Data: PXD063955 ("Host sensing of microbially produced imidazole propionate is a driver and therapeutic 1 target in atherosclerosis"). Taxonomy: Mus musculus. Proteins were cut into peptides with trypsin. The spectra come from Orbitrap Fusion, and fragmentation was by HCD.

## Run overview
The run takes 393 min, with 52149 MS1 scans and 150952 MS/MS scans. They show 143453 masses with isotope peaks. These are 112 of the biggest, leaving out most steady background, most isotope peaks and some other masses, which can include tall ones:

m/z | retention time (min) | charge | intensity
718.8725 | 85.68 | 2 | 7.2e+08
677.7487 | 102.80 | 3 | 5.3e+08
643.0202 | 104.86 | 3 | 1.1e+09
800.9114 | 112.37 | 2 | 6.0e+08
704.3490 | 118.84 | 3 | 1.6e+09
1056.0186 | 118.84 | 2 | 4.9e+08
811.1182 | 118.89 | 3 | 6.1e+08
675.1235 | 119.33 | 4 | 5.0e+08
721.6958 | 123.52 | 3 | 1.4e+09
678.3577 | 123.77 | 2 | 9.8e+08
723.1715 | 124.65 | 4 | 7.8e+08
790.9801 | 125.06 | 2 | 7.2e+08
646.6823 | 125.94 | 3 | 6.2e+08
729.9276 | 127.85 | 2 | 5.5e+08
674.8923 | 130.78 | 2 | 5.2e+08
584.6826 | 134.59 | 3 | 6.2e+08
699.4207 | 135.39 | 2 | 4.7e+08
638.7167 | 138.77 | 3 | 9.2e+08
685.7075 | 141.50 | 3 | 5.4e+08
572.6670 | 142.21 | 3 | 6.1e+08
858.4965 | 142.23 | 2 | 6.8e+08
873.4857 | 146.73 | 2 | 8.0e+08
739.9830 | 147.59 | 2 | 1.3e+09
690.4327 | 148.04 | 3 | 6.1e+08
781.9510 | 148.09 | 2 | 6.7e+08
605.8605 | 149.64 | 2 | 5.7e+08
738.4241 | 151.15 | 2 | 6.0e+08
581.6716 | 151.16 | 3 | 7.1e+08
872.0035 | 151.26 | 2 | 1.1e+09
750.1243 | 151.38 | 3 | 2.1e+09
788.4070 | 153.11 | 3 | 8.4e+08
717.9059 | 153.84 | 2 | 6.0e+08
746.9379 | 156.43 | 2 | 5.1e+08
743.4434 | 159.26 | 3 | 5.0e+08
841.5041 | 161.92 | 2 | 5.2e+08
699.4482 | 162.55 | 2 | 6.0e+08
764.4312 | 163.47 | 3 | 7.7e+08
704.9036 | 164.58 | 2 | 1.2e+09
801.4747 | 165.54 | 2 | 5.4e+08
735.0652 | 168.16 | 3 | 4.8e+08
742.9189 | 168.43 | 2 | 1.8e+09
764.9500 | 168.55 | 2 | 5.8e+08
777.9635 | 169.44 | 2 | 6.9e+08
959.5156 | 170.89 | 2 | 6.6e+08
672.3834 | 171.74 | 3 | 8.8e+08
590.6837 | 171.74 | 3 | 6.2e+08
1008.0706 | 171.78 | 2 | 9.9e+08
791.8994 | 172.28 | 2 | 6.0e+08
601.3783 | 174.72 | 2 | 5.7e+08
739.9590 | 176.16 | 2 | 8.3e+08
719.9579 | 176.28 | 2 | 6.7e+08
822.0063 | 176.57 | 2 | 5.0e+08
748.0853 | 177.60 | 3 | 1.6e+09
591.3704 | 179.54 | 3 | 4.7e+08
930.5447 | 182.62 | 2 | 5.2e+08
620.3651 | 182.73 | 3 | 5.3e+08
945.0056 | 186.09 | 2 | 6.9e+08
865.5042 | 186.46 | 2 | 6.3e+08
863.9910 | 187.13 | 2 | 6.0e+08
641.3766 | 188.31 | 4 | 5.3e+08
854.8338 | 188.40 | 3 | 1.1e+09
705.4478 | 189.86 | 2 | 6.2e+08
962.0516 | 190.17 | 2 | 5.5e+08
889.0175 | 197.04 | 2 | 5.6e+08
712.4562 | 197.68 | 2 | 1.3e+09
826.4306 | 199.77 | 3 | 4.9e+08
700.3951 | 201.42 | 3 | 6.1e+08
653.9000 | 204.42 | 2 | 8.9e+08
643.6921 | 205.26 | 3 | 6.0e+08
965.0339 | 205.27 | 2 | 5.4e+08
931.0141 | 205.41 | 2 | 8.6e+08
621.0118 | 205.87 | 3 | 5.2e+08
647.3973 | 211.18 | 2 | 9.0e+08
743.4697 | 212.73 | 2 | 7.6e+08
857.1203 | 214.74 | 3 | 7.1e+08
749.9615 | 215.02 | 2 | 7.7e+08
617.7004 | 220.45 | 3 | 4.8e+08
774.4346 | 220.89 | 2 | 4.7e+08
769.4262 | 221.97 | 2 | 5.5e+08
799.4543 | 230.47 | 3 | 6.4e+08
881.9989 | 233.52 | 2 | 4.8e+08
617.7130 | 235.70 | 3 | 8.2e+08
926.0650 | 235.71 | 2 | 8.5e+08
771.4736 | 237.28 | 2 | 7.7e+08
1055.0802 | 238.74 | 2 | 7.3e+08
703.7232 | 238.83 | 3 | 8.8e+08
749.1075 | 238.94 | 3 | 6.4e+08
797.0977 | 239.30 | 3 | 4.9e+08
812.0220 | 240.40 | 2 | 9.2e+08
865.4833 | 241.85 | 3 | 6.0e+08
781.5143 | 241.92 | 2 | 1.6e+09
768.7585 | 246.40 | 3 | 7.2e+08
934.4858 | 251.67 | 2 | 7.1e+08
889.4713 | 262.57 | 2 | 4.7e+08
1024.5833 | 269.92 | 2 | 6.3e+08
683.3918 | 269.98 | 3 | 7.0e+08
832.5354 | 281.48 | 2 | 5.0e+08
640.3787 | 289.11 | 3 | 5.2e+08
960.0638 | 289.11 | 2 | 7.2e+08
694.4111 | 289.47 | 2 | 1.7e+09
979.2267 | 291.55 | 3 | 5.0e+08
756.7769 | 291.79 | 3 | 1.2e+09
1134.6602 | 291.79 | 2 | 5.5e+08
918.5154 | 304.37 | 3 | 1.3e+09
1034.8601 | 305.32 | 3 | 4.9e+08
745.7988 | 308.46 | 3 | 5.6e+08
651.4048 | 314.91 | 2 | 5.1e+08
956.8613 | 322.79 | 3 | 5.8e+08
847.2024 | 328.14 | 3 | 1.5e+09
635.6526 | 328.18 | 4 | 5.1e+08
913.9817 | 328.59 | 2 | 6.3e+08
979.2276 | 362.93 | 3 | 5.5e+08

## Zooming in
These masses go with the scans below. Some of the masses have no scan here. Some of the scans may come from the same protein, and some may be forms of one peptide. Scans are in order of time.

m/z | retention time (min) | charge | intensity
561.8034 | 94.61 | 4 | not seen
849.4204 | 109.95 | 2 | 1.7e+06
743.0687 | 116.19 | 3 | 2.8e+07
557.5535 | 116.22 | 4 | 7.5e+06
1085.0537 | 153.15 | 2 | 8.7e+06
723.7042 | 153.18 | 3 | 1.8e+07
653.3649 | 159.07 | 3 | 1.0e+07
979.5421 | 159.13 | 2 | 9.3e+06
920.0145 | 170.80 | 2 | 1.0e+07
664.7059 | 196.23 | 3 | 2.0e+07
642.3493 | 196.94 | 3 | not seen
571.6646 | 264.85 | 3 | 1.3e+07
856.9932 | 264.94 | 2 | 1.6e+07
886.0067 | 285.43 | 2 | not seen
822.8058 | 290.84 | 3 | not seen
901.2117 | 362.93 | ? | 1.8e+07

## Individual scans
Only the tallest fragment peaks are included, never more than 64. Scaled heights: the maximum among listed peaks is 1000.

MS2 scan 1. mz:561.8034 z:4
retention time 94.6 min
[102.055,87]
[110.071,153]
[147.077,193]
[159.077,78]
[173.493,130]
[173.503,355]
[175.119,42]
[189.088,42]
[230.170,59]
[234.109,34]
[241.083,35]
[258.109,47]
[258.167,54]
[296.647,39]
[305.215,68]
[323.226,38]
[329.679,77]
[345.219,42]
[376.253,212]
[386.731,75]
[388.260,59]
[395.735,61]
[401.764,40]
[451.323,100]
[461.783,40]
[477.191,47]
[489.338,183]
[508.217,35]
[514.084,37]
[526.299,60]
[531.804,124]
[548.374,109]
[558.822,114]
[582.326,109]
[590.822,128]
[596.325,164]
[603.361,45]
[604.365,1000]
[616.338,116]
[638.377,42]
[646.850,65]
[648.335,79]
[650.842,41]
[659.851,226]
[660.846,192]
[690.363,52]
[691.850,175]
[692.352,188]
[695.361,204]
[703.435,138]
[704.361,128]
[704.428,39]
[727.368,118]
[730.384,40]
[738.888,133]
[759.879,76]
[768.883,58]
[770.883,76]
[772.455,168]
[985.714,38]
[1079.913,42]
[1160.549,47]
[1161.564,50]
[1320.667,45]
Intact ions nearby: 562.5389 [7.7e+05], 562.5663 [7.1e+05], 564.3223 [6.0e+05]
Rank 1: (+304.21)-ALDVSASDEEM(+15.99)ARPK(+304.21) via the M+1 peak, probability 99%
Protein: Acylamino-acid-releasing enzyme (Apeh, Q8R146)
Fragment assignments: 604.37: b3, 659.85: y9-CH4SO++, 376.25: b1, 692.35: y9++ 13C, 489.34: b2, 691.85: y9++, 772.46: b5-H2O, 703.44: b4, 738.89: y11-CH4SO++, 590.82: y7++, 727.37: y10++, 616.34: y8-CH4SO++, 558.82: y7-CH4SO++, 548.37: y2, 451.32: y1, 102.06: immonium E, 648.34: y8++, 770.88: y11++, 305.22: tag ion, 526.30: y6++, 388.26: y4++, 461.78: y5++

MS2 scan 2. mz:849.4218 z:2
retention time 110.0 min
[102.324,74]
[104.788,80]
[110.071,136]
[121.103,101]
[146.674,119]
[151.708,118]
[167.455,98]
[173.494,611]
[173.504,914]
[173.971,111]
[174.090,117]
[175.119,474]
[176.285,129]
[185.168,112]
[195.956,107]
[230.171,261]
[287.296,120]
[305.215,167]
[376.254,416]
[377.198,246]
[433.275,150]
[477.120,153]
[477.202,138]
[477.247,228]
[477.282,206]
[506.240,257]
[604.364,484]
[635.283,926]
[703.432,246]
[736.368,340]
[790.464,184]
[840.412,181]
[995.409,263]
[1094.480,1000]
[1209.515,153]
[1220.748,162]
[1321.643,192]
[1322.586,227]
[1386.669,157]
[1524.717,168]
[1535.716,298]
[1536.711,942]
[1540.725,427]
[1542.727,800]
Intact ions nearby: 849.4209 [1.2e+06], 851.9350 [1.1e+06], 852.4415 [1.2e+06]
Rank 1: (+304.21)-ALDVSASDEEMAR, probability 99%
Protein: Acylamino-acid-releasing enzyme (Apeh, Q8R146)
Fragment assignments: 1094.48: y10, 635.28: y5, 604.36: b3, 175.12: y1, 376.25: b1, 995.41: y9, 506.24: y4, 377.20: y3, 703.43: b4, 1322.59: y12, 1321.64: b10, 790.46: b5, 840.41: parent-H2O++, 305.22: tag ion, 1209.52: y11

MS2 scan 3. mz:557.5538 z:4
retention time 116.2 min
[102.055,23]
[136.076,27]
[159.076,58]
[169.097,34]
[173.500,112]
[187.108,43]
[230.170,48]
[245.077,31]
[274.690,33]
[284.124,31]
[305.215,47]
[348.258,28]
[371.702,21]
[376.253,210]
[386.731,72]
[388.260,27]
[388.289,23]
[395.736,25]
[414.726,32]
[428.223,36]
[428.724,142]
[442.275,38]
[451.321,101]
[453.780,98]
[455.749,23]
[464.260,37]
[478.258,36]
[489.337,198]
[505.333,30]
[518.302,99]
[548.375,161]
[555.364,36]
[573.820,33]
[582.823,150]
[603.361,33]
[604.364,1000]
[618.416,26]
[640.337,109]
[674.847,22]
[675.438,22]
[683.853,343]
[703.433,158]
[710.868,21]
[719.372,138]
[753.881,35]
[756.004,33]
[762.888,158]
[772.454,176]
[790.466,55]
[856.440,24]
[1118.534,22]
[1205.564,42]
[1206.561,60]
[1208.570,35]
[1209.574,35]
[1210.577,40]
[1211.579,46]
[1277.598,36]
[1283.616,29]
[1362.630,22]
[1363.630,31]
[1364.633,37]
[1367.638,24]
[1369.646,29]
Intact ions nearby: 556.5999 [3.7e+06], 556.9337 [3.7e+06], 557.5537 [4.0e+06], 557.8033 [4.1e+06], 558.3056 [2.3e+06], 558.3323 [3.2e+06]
Relative to scan 2, the neutral mass is about 529.36 Da heavier. Recurring here: scan 2's b1, b3, b4 and b5.
Rank 1: (+304.21)-ALDVSASDEEMARPK(+304.21), probability 99%
Protein: Acylamino-acid-releasing enzyme (Apeh, Q8R146)
Fragment assignments: 604.36: b3, 683.85: y9++, 376.25: b1, 489.34: b2, 772.45: b5-H2O, 548.38: y2, 762.89: y11++, 703.43: b4, 582.82: y7++, 719.37: y10++, 640.34: y8++, 451.32: y1, 518.30: y6++, 453.78: y5++, 159.08: internal SA, 790.47: b5, 305.22: tag ion, 187.11: internal VS, 753.88: y11-H2O++, 169.10: internal VS-H2O, 274.69: y2++, 573.82: y7-H2O++, 245.08: internal DE, 348.26: a1, 388.26: y4++, 102.06: immonium E, 674.85: y9-H2O++, 675.44: a4

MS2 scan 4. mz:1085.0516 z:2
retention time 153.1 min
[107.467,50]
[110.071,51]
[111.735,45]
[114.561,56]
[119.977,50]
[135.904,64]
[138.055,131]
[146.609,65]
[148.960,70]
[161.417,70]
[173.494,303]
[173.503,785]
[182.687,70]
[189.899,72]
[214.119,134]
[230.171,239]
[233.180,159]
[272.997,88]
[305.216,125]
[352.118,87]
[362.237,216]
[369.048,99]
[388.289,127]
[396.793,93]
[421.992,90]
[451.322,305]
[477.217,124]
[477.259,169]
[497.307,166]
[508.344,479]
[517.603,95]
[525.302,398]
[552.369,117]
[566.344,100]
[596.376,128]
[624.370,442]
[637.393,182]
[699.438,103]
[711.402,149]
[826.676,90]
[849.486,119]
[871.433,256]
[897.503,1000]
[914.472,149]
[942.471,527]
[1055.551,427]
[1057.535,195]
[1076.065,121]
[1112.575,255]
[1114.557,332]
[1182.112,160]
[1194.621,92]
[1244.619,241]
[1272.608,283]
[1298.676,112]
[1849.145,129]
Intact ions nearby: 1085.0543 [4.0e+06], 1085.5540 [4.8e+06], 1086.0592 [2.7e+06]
Rank 1: (+304.21)-GYVSC(+57.02)ALGC(+57.02)PYEGK(+304.21), probability 99%
Protein: Hydroxymethylglutaryl-CoA lyase, mitochondrial (Hmgcl, P38060)
Fragment assignments: 897.50: y5, 942.47: b6, 508.34: y2, 624.37: b3, 1055.55: b7, 525.30: b2, 1114.56: y7, 451.32: y1, 1272.61: b9, 871.43: b5, 1112.58: b8, 1244.62: a9, 362.24: b1, 1057.54: y6, 637.39: y3, 497.31: a2, 914.47: a6, 711.40: b4, 596.38: a3, 305.22: tag ion, 1298.68: y9

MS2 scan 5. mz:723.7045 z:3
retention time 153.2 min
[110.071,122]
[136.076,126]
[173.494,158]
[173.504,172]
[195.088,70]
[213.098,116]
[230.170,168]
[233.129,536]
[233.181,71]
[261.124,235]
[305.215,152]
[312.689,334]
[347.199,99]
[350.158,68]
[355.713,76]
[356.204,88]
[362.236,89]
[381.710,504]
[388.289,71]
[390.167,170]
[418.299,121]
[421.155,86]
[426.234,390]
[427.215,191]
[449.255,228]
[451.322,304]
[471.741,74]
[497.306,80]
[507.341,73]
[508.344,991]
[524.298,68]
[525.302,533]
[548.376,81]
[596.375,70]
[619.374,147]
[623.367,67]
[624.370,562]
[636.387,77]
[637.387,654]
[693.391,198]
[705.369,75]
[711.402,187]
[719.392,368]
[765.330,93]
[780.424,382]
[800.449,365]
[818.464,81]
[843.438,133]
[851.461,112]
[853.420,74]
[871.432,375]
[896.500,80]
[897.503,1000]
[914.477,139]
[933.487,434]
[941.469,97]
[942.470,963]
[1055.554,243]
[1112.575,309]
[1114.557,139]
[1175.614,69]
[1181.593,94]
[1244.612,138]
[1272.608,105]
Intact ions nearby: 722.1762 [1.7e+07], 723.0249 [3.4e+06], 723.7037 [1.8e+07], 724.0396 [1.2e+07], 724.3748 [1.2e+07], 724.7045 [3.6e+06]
Same neutral mass as scan 4, at another charge and at about the same time. The peaks in common include scan 4's b7, b8, b9, y1, y2, y3, y5 and y7.
Rank 1: (+304.21)-GYVSC(+57.02)ALGC(+57.02)PYEGK(+304.21), probability 99%
Protein: Hydroxymethylglutaryl-CoA lyase, mitochondrial (Hmgcl, P38060)
Fragment assignments: 897.50: y5, 508.34: y2, 942.47: b6, 637.39: y3, 624.37: b3, 233.13: internal PY-CO, 525.30: b2, 871.43: b5, 800.45: y4, 1112.58: b8, 451.32: y1, 1055.55: b7, 261.12: internal PY, 449.26: y5++, 693.39: b4-H2O, 711.40: b4, 390.17: internal PYE, 305.22: tag ion, 619.37: y3-H2O, 1114.56: y7, 914.48: a6, 1244.61: a9, 843.44: a5, 136.08: immonium Y, 1272.61: b9, 362.24: b1, 421.16: internal C(+57.02)PY, 497.31: a2, 853.42: b5-H2O, 596.38: a3

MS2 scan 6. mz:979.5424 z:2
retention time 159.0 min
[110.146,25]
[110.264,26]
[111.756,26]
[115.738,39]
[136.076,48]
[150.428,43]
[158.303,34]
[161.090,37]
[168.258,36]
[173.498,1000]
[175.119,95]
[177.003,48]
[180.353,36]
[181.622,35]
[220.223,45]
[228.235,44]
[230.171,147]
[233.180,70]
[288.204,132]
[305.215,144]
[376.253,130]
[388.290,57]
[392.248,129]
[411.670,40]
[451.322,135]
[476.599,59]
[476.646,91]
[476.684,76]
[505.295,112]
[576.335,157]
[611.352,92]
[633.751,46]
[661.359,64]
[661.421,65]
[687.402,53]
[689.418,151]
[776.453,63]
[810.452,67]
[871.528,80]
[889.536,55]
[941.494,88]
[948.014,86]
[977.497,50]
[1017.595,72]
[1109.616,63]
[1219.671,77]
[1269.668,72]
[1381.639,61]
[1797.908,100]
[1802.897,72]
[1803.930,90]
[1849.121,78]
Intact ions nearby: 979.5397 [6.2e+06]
Rank 1: (+304.21)-AEAISLQMAQC(+57.02)K(+304.21), probability 99%
Protein: TBC1 domain family member 15 (Tbc1d15, Q9CXF4)
Fragment assignments: 576.34: b3, 689.42: b4, 305.22: tag ion, 451.32: y1, 376.25: b1, 505.30: b2, 611.35: y2, 941.49: y5, 871.53: b6-H2O, 1219.67: b9, 1017.60: b7, 1269.67: y8, 810.45: y4, 661.42: a4, 776.45: b5, 889.54: b6

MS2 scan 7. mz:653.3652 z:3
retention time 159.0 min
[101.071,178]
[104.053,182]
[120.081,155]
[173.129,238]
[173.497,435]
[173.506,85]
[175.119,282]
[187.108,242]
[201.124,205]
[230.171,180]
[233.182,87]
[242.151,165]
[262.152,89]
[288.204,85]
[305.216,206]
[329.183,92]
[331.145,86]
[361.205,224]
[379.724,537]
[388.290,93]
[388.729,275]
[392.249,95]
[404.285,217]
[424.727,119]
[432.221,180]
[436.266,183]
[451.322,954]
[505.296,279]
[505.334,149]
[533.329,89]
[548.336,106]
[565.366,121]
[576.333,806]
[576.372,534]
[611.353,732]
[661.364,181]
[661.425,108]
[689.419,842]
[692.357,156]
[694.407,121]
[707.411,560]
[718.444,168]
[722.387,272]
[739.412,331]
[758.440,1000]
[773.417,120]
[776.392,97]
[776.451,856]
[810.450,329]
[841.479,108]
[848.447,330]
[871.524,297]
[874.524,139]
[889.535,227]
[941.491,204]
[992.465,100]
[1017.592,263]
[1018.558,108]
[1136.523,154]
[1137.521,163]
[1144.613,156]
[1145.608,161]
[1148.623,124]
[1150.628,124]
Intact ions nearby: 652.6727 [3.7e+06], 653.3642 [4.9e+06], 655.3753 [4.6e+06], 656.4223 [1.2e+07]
The same neutral mass as scan 6, in a different charge state and at about the same time. Shared peaks include that scan's b4, b5, b6, b7, y1, y2, y4 and y5.
Rank 1: (+304.21)-AEAISLQMAQC(+57.02)K(+304.21), probability 99%
Protein: TBC1 domain family member 15 (Tbc1d15, Q9CXF4)
Fragment assignments: 758.44: b5-H2O, 451.32: y1, 776.45: b5, 689.42: b4, 576.33: b3, 611.35: y2, 739.41: y3, 810.45: y4, 871.52: b6-H2O, 505.30: b2, 722.39: y3-NH3, 1017.59: b7, 173.13: internal IS-CO, 889.54: b6, 305.22: tag ion, 201.12: internal IS, 941.49: y5, 104.05: immonium M, 101.07: immonium Q, 242.15: internal LQ, 661.43: a4, 548.34: a3, 329.18: internal SLQ, 331.15: internal QMA
Probable second peptide in the scan: (+304.21)-SLAMLGSSEDNTALSR (3+), giving 175.12: y1, 262.15: y2, 505.33: b2, 576.37: b3, 661.36: y6, 707.41: b4, 776.39: y7, 992.47: y9, 1136.52: y11

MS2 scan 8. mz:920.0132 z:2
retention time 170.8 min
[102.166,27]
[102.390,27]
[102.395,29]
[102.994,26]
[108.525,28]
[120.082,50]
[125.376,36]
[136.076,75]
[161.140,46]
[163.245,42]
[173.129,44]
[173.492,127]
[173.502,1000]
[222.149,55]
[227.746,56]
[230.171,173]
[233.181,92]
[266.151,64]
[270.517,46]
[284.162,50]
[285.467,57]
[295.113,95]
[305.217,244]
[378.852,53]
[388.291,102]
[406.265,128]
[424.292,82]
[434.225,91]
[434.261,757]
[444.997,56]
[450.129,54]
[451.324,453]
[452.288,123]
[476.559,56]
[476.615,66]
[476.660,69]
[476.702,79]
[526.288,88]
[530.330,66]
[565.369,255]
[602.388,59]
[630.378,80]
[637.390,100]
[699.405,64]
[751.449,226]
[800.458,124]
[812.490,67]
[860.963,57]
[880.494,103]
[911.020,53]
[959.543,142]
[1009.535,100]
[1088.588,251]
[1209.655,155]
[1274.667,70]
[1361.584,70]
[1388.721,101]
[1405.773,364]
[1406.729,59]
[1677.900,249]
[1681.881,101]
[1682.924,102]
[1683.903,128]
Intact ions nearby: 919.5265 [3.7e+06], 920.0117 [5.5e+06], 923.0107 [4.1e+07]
Rank 1: (+304.21)-EPVSLEEWNK(+304.21), probability 99%
Protein: TBC1 domain family member 15 (Tbc1d15, Q9CXF4)
Fragment assignments: 434.26: b1, 451.32: y1, 1405.77: y9, 565.37: y2, 1088.59: b7, 305.22: tag ion, 751.45: y3, 1209.66: y7, 959.54: b6, 406.27: a1, 880.49: y4, 1388.72: b9, 1009.54: y5, 526.29: internal PVSLE, 630.38: b3, 1274.67: b8, 812.49: b5-H2O, 266.15: internal PVS-H2O, 699.41: b4-H2O, 602.39: a3, 911.02: parent-H2O++, 284.16: internal PVS

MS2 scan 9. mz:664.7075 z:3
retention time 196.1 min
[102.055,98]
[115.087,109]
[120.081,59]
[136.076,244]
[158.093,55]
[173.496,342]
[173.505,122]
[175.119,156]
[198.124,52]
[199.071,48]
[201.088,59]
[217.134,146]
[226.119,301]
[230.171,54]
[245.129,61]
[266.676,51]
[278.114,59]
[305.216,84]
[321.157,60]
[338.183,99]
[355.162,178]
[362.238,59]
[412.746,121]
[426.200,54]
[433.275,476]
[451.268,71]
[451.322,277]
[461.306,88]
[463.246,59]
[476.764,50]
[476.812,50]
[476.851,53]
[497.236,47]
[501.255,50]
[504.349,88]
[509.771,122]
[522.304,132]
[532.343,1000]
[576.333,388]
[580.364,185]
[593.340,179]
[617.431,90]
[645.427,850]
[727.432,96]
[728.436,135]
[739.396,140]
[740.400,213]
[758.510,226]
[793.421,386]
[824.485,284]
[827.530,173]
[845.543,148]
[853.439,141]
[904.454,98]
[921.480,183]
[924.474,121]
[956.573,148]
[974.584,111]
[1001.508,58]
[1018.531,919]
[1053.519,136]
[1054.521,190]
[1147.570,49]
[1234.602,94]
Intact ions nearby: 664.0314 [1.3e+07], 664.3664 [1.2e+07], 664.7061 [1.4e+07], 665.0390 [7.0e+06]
Rank 1: (+304.21)-QVLLSEPQEAAALYR, probability 99%
Protein: Acylamino-acid-releasing enzyme (Apeh, Q8R146)
Fragment assignments: 532.34: b2, 1018.53: y9, 645.43: b3, 433.28: b1, 793.42: y7, 226.12: internal PQ, 136.08: immonium Y, 758.51: b4, 921.48: y8, 593.34: y5, 355.16: internal EPQ, 827.53: b5-H2O, 175.12: y1, 845.54: b5, 956.57: b6-H2O, 522.30: y4, 509.77: y9++, 974.58: b6, 338.18: y2, 102.06: immonium E, 904.45: y8-NH3, 1234.60: y11, 617.43: a3, 504.35: a2, 305.22: tag ion, 451.27: y3, 321.16: y2-NH3, 201.09: internal EA, 1001.51: y9-NH3, 158.09: y1-NH3, 426.20: internal PQEA, 198.12: internal PQ-CO, 501.26: y9-NH3++, 1147.57: y10, 497.24: internal PQEAA
Probable second peptide in the scan: (+304.21)-GVDYNAEIPFEK(+304.21) (3+), giving 451.32: y1, 461.31: b2, 576.33: b3, 580.36: y2, 727.43: y3, 739.40: b4, 824.49: y4, 853.44: b5, 924.47: b6, 1053.52: b7

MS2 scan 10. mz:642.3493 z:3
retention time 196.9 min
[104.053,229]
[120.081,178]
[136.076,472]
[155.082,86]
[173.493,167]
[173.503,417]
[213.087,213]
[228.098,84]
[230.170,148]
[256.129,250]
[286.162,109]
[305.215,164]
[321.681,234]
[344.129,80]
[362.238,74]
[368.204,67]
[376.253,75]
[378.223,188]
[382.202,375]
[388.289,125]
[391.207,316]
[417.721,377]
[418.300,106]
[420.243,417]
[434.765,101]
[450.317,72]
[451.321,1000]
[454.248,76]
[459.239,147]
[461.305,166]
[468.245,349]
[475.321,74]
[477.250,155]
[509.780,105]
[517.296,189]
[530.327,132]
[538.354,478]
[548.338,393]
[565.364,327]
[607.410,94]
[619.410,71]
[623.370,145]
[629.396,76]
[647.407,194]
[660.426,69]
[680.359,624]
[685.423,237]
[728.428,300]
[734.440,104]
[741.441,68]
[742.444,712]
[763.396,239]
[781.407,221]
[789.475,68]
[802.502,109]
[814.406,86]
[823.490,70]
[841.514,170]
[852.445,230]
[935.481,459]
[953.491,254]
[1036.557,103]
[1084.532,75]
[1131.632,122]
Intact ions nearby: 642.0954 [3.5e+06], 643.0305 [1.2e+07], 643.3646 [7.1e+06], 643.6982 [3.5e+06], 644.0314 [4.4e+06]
Rank 1: (+304.21)-DPYTATMVGFSK(+304.21), probability 99%
Protein: TBC1 domain family member 15 (Tbc1d15, Q9CXF4)
Fragment assignments: 451.32: y1, 742.44: y4, 680.36: b3, 538.35: y2, 136.08: immonium Y, 935.48: b6-H2O, 420.24: b1, 953.49: b6, 763.40: b4-H2O, 685.42: y3, 852.45: b5, 104.05: immonium M, 781.41: b4, 517.30: b2, 120.08: immonium F, 841.51: y5, 305.22: tag ion, 1084.53: b7

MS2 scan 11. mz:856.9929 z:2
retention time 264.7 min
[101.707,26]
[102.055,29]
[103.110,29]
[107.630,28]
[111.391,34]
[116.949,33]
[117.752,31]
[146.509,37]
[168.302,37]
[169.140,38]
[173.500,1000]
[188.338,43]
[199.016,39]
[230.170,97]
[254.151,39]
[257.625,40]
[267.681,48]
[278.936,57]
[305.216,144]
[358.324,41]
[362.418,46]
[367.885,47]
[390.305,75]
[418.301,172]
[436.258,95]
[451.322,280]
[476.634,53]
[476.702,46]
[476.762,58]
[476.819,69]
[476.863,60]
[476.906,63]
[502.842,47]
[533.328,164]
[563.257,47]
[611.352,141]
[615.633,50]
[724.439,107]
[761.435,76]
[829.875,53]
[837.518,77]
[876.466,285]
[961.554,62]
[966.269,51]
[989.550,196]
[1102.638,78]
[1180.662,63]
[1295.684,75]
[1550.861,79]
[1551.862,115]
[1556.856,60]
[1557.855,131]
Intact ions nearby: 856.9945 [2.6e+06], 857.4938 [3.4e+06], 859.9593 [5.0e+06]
Rank 1: (+304.21)-IDVEDILC(+57.02)K(+304.21), probability 99%
Protein: TBC1 domain family member 15 (Tbc1d15, Q9CXF4)
Fragment assignments: 876.47: b5, 451.32: y1, 989.55: b6, 418.30: b1, 533.33: b2, 305.22: tag ion, 611.35: y2, 724.44: y3, 1102.64: b7, 837.52: y4, 761.44: b4, 390.31: a1, 1295.68: y8, 1180.66: y7, 961.55: a6, 102.06: immonium E

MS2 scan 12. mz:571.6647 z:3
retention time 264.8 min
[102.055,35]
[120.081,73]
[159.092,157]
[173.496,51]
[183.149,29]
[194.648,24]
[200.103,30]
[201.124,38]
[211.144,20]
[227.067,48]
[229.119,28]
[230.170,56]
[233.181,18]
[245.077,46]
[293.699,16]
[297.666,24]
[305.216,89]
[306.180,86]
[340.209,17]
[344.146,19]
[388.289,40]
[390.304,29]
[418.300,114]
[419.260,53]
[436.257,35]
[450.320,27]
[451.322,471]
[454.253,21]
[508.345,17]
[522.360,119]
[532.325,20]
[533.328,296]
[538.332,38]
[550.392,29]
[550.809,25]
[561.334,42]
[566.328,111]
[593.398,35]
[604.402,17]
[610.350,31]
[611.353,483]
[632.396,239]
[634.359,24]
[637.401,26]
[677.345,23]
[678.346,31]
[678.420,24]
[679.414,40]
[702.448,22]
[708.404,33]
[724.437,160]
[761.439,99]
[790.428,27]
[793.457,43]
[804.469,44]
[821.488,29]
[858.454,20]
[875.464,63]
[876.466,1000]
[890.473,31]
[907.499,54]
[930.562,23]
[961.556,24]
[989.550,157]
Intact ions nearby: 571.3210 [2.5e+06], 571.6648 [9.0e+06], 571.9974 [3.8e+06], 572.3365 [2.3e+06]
The same neutral mass as scan 11, at another charge and at about the same time. The peaks in common include that scan's b1, b2, b4, b5, b6, y1, y2 and y3.
Rank 1: (+304.21)-IDVEDILC(+57.02)K(+304.21), probability 99%
Protein: TBC1 domain family member 15 (Tbc1d15, Q9CXF4)
Fragment assignments: 876.47: b5, 611.35: y2, 451.32: y1, 533.33: b2, 632.40: b3, 724.44: y3, 989.55: b6, 418.30: b1, 761.44: b4, 305.22: tag ion, 306.18: y2++, 227.07: internal ED-H2O, 245.08: internal ED, 201.12: internal VE-CO, 102.06: immonium E, 390.30: a1, 229.12: internal VE, 961.56: a6, 297.67: y2-NH3++, 858.45: b5-H2O, 344.15: internal DVE, 604.40: a3
Probable second peptide in the scan: (+304.21)-NFINNPLAQADWAAK(+304.21) (4+), giving 522.36: y2, 566.33: b2, 593.40: y3, 679.41: b3, 793.46: b4, 907.50: b5

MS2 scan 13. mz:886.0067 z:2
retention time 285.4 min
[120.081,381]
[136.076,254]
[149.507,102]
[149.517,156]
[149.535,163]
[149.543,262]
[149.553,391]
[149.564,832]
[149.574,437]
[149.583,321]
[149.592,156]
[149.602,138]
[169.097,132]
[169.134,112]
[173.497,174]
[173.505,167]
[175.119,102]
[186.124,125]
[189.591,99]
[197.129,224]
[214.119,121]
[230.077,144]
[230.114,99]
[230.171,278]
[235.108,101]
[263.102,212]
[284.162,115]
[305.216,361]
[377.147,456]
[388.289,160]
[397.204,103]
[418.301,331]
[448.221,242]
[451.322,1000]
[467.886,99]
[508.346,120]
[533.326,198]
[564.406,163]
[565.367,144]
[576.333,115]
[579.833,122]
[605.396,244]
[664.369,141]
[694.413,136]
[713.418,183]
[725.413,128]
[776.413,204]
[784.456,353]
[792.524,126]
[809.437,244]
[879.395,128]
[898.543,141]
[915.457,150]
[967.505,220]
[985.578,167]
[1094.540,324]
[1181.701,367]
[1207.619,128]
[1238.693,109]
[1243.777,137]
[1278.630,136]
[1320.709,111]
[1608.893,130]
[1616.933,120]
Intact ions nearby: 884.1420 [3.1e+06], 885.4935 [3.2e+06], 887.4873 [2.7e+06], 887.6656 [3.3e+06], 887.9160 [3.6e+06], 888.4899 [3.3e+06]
Rank 1: (+304.21)-IDMSLDDIIK(+304.21), probability 90%
Protein: UAP56-interacting factor (Fyttd1, Q91Z49)
Fragment assignments: 451.32: y1, 305.22: tag ion, 418.30: b1, 1094.54: b7, 533.33: b2, 564.41: y2, 664.37: b3, 1207.62: b8, 792.52: y4, 1320.71: b9, 1238.69: y8

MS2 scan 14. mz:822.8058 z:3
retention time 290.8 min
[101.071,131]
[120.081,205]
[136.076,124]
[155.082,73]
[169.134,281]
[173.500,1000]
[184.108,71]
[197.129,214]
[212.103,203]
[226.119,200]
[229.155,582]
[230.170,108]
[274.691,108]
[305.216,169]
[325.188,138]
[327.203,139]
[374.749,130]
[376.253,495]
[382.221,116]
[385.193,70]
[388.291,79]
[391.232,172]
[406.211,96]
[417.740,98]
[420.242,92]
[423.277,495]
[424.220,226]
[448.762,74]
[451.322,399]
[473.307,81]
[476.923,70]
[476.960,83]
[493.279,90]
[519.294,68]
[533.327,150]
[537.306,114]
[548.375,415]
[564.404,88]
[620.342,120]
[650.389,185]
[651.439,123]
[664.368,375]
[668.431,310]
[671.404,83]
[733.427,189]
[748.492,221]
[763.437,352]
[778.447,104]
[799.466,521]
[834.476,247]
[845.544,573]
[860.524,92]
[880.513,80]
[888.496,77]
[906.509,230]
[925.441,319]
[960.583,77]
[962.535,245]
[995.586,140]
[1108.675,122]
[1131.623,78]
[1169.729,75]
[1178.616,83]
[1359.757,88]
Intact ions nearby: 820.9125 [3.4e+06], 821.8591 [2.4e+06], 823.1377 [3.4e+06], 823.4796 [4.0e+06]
Rank 1: (+304.21)-DLMVAQFSTPNLPPSLK(+304.21), probability 99%
Protein: Acylamino-acid-releasing enzyme (Apeh, Q8R146)
Fragment assignments: 845.54: y5, 423.28: y5++, 451.32: y1, 664.37: b3, 763.44: b4, 834.48: b5, 962.54: b6, 748.49: y4, 120.08: immonium F, 305.22: tag ion, 533.33: b2, 325.19: internal PNL, 101.07: immonium Q, 374.75: y4++, 651.44: y3, 420.24: b1, 564.40: y2, 1178.62: b8-H2O, 1169.73: y8, 519.29: internal PNLPP

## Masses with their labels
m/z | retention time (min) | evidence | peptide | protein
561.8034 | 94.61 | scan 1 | (+304.21)-ALDVSASDEEM(+15.99)ARPK(+304.21) via the M+1 peak | Apeh
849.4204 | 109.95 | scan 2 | (+304.21)-ALDVSASDEEMAR | Apeh
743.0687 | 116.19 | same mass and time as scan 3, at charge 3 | (+304.21)-ALDVSASDEEMARPK(+304.21) | Apeh
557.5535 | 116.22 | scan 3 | (+304.21)-ALDVSASDEEMARPK(+304.21) | Apeh
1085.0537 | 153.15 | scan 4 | (+304.21)-GYVSC(+57.02)ALGC(+57.02)PYEGK(+304.21) | Hmgcl
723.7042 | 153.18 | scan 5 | (+304.21)-GYVSC(+57.02)ALGC(+57.02)PYEGK(+304.21) | Hmgcl
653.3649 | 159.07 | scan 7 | (+304.21)-AEAISLQMAQC(+57.02)K(+304.21) | Tbc1d15
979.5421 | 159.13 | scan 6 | (+304.21)-AEAISLQMAQC(+57.02)K(+304.21) | Tbc1d15
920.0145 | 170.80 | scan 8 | (+304.21)-EPVSLEEWNK(+304.21) | Tbc1d15
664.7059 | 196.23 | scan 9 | (+304.21)-QVLLSEPQEAAALYR | Apeh
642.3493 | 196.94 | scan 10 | (+304.21)-DPYTATMVGFSK(+304.21) | Tbc1d15
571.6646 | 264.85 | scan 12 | (+304.21)-IDVEDILC(+57.02)K(+304.21) | Tbc1d15
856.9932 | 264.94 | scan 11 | (+304.21)-IDVEDILC(+57.02)K(+304.21) | Tbc1d15
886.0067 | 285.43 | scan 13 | (+304.21)-IDMSLDDIIK(+304.21) | Fyttd1
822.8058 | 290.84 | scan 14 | (+304.21)-DLMVAQFSTPNLPPSLK(+304.21) | Apeh
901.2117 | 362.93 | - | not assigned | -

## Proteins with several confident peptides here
- Scans 1, 2, 3, 9 and 14: 4 peptides of Acylamino-acid-releasing enzyme (Apeh, Q8R146). These scans cover residues 4-18, 181-195 and 418-434 of its 732 residues.
- Scans 6, 7, 8, 10, 11 and 12: 4 peptides of TBC1 domain family member 15 (Tbc1d15, Q9CXF4). These scans cover residues 224-235, 298-307 and 581-601 of its 671 residues.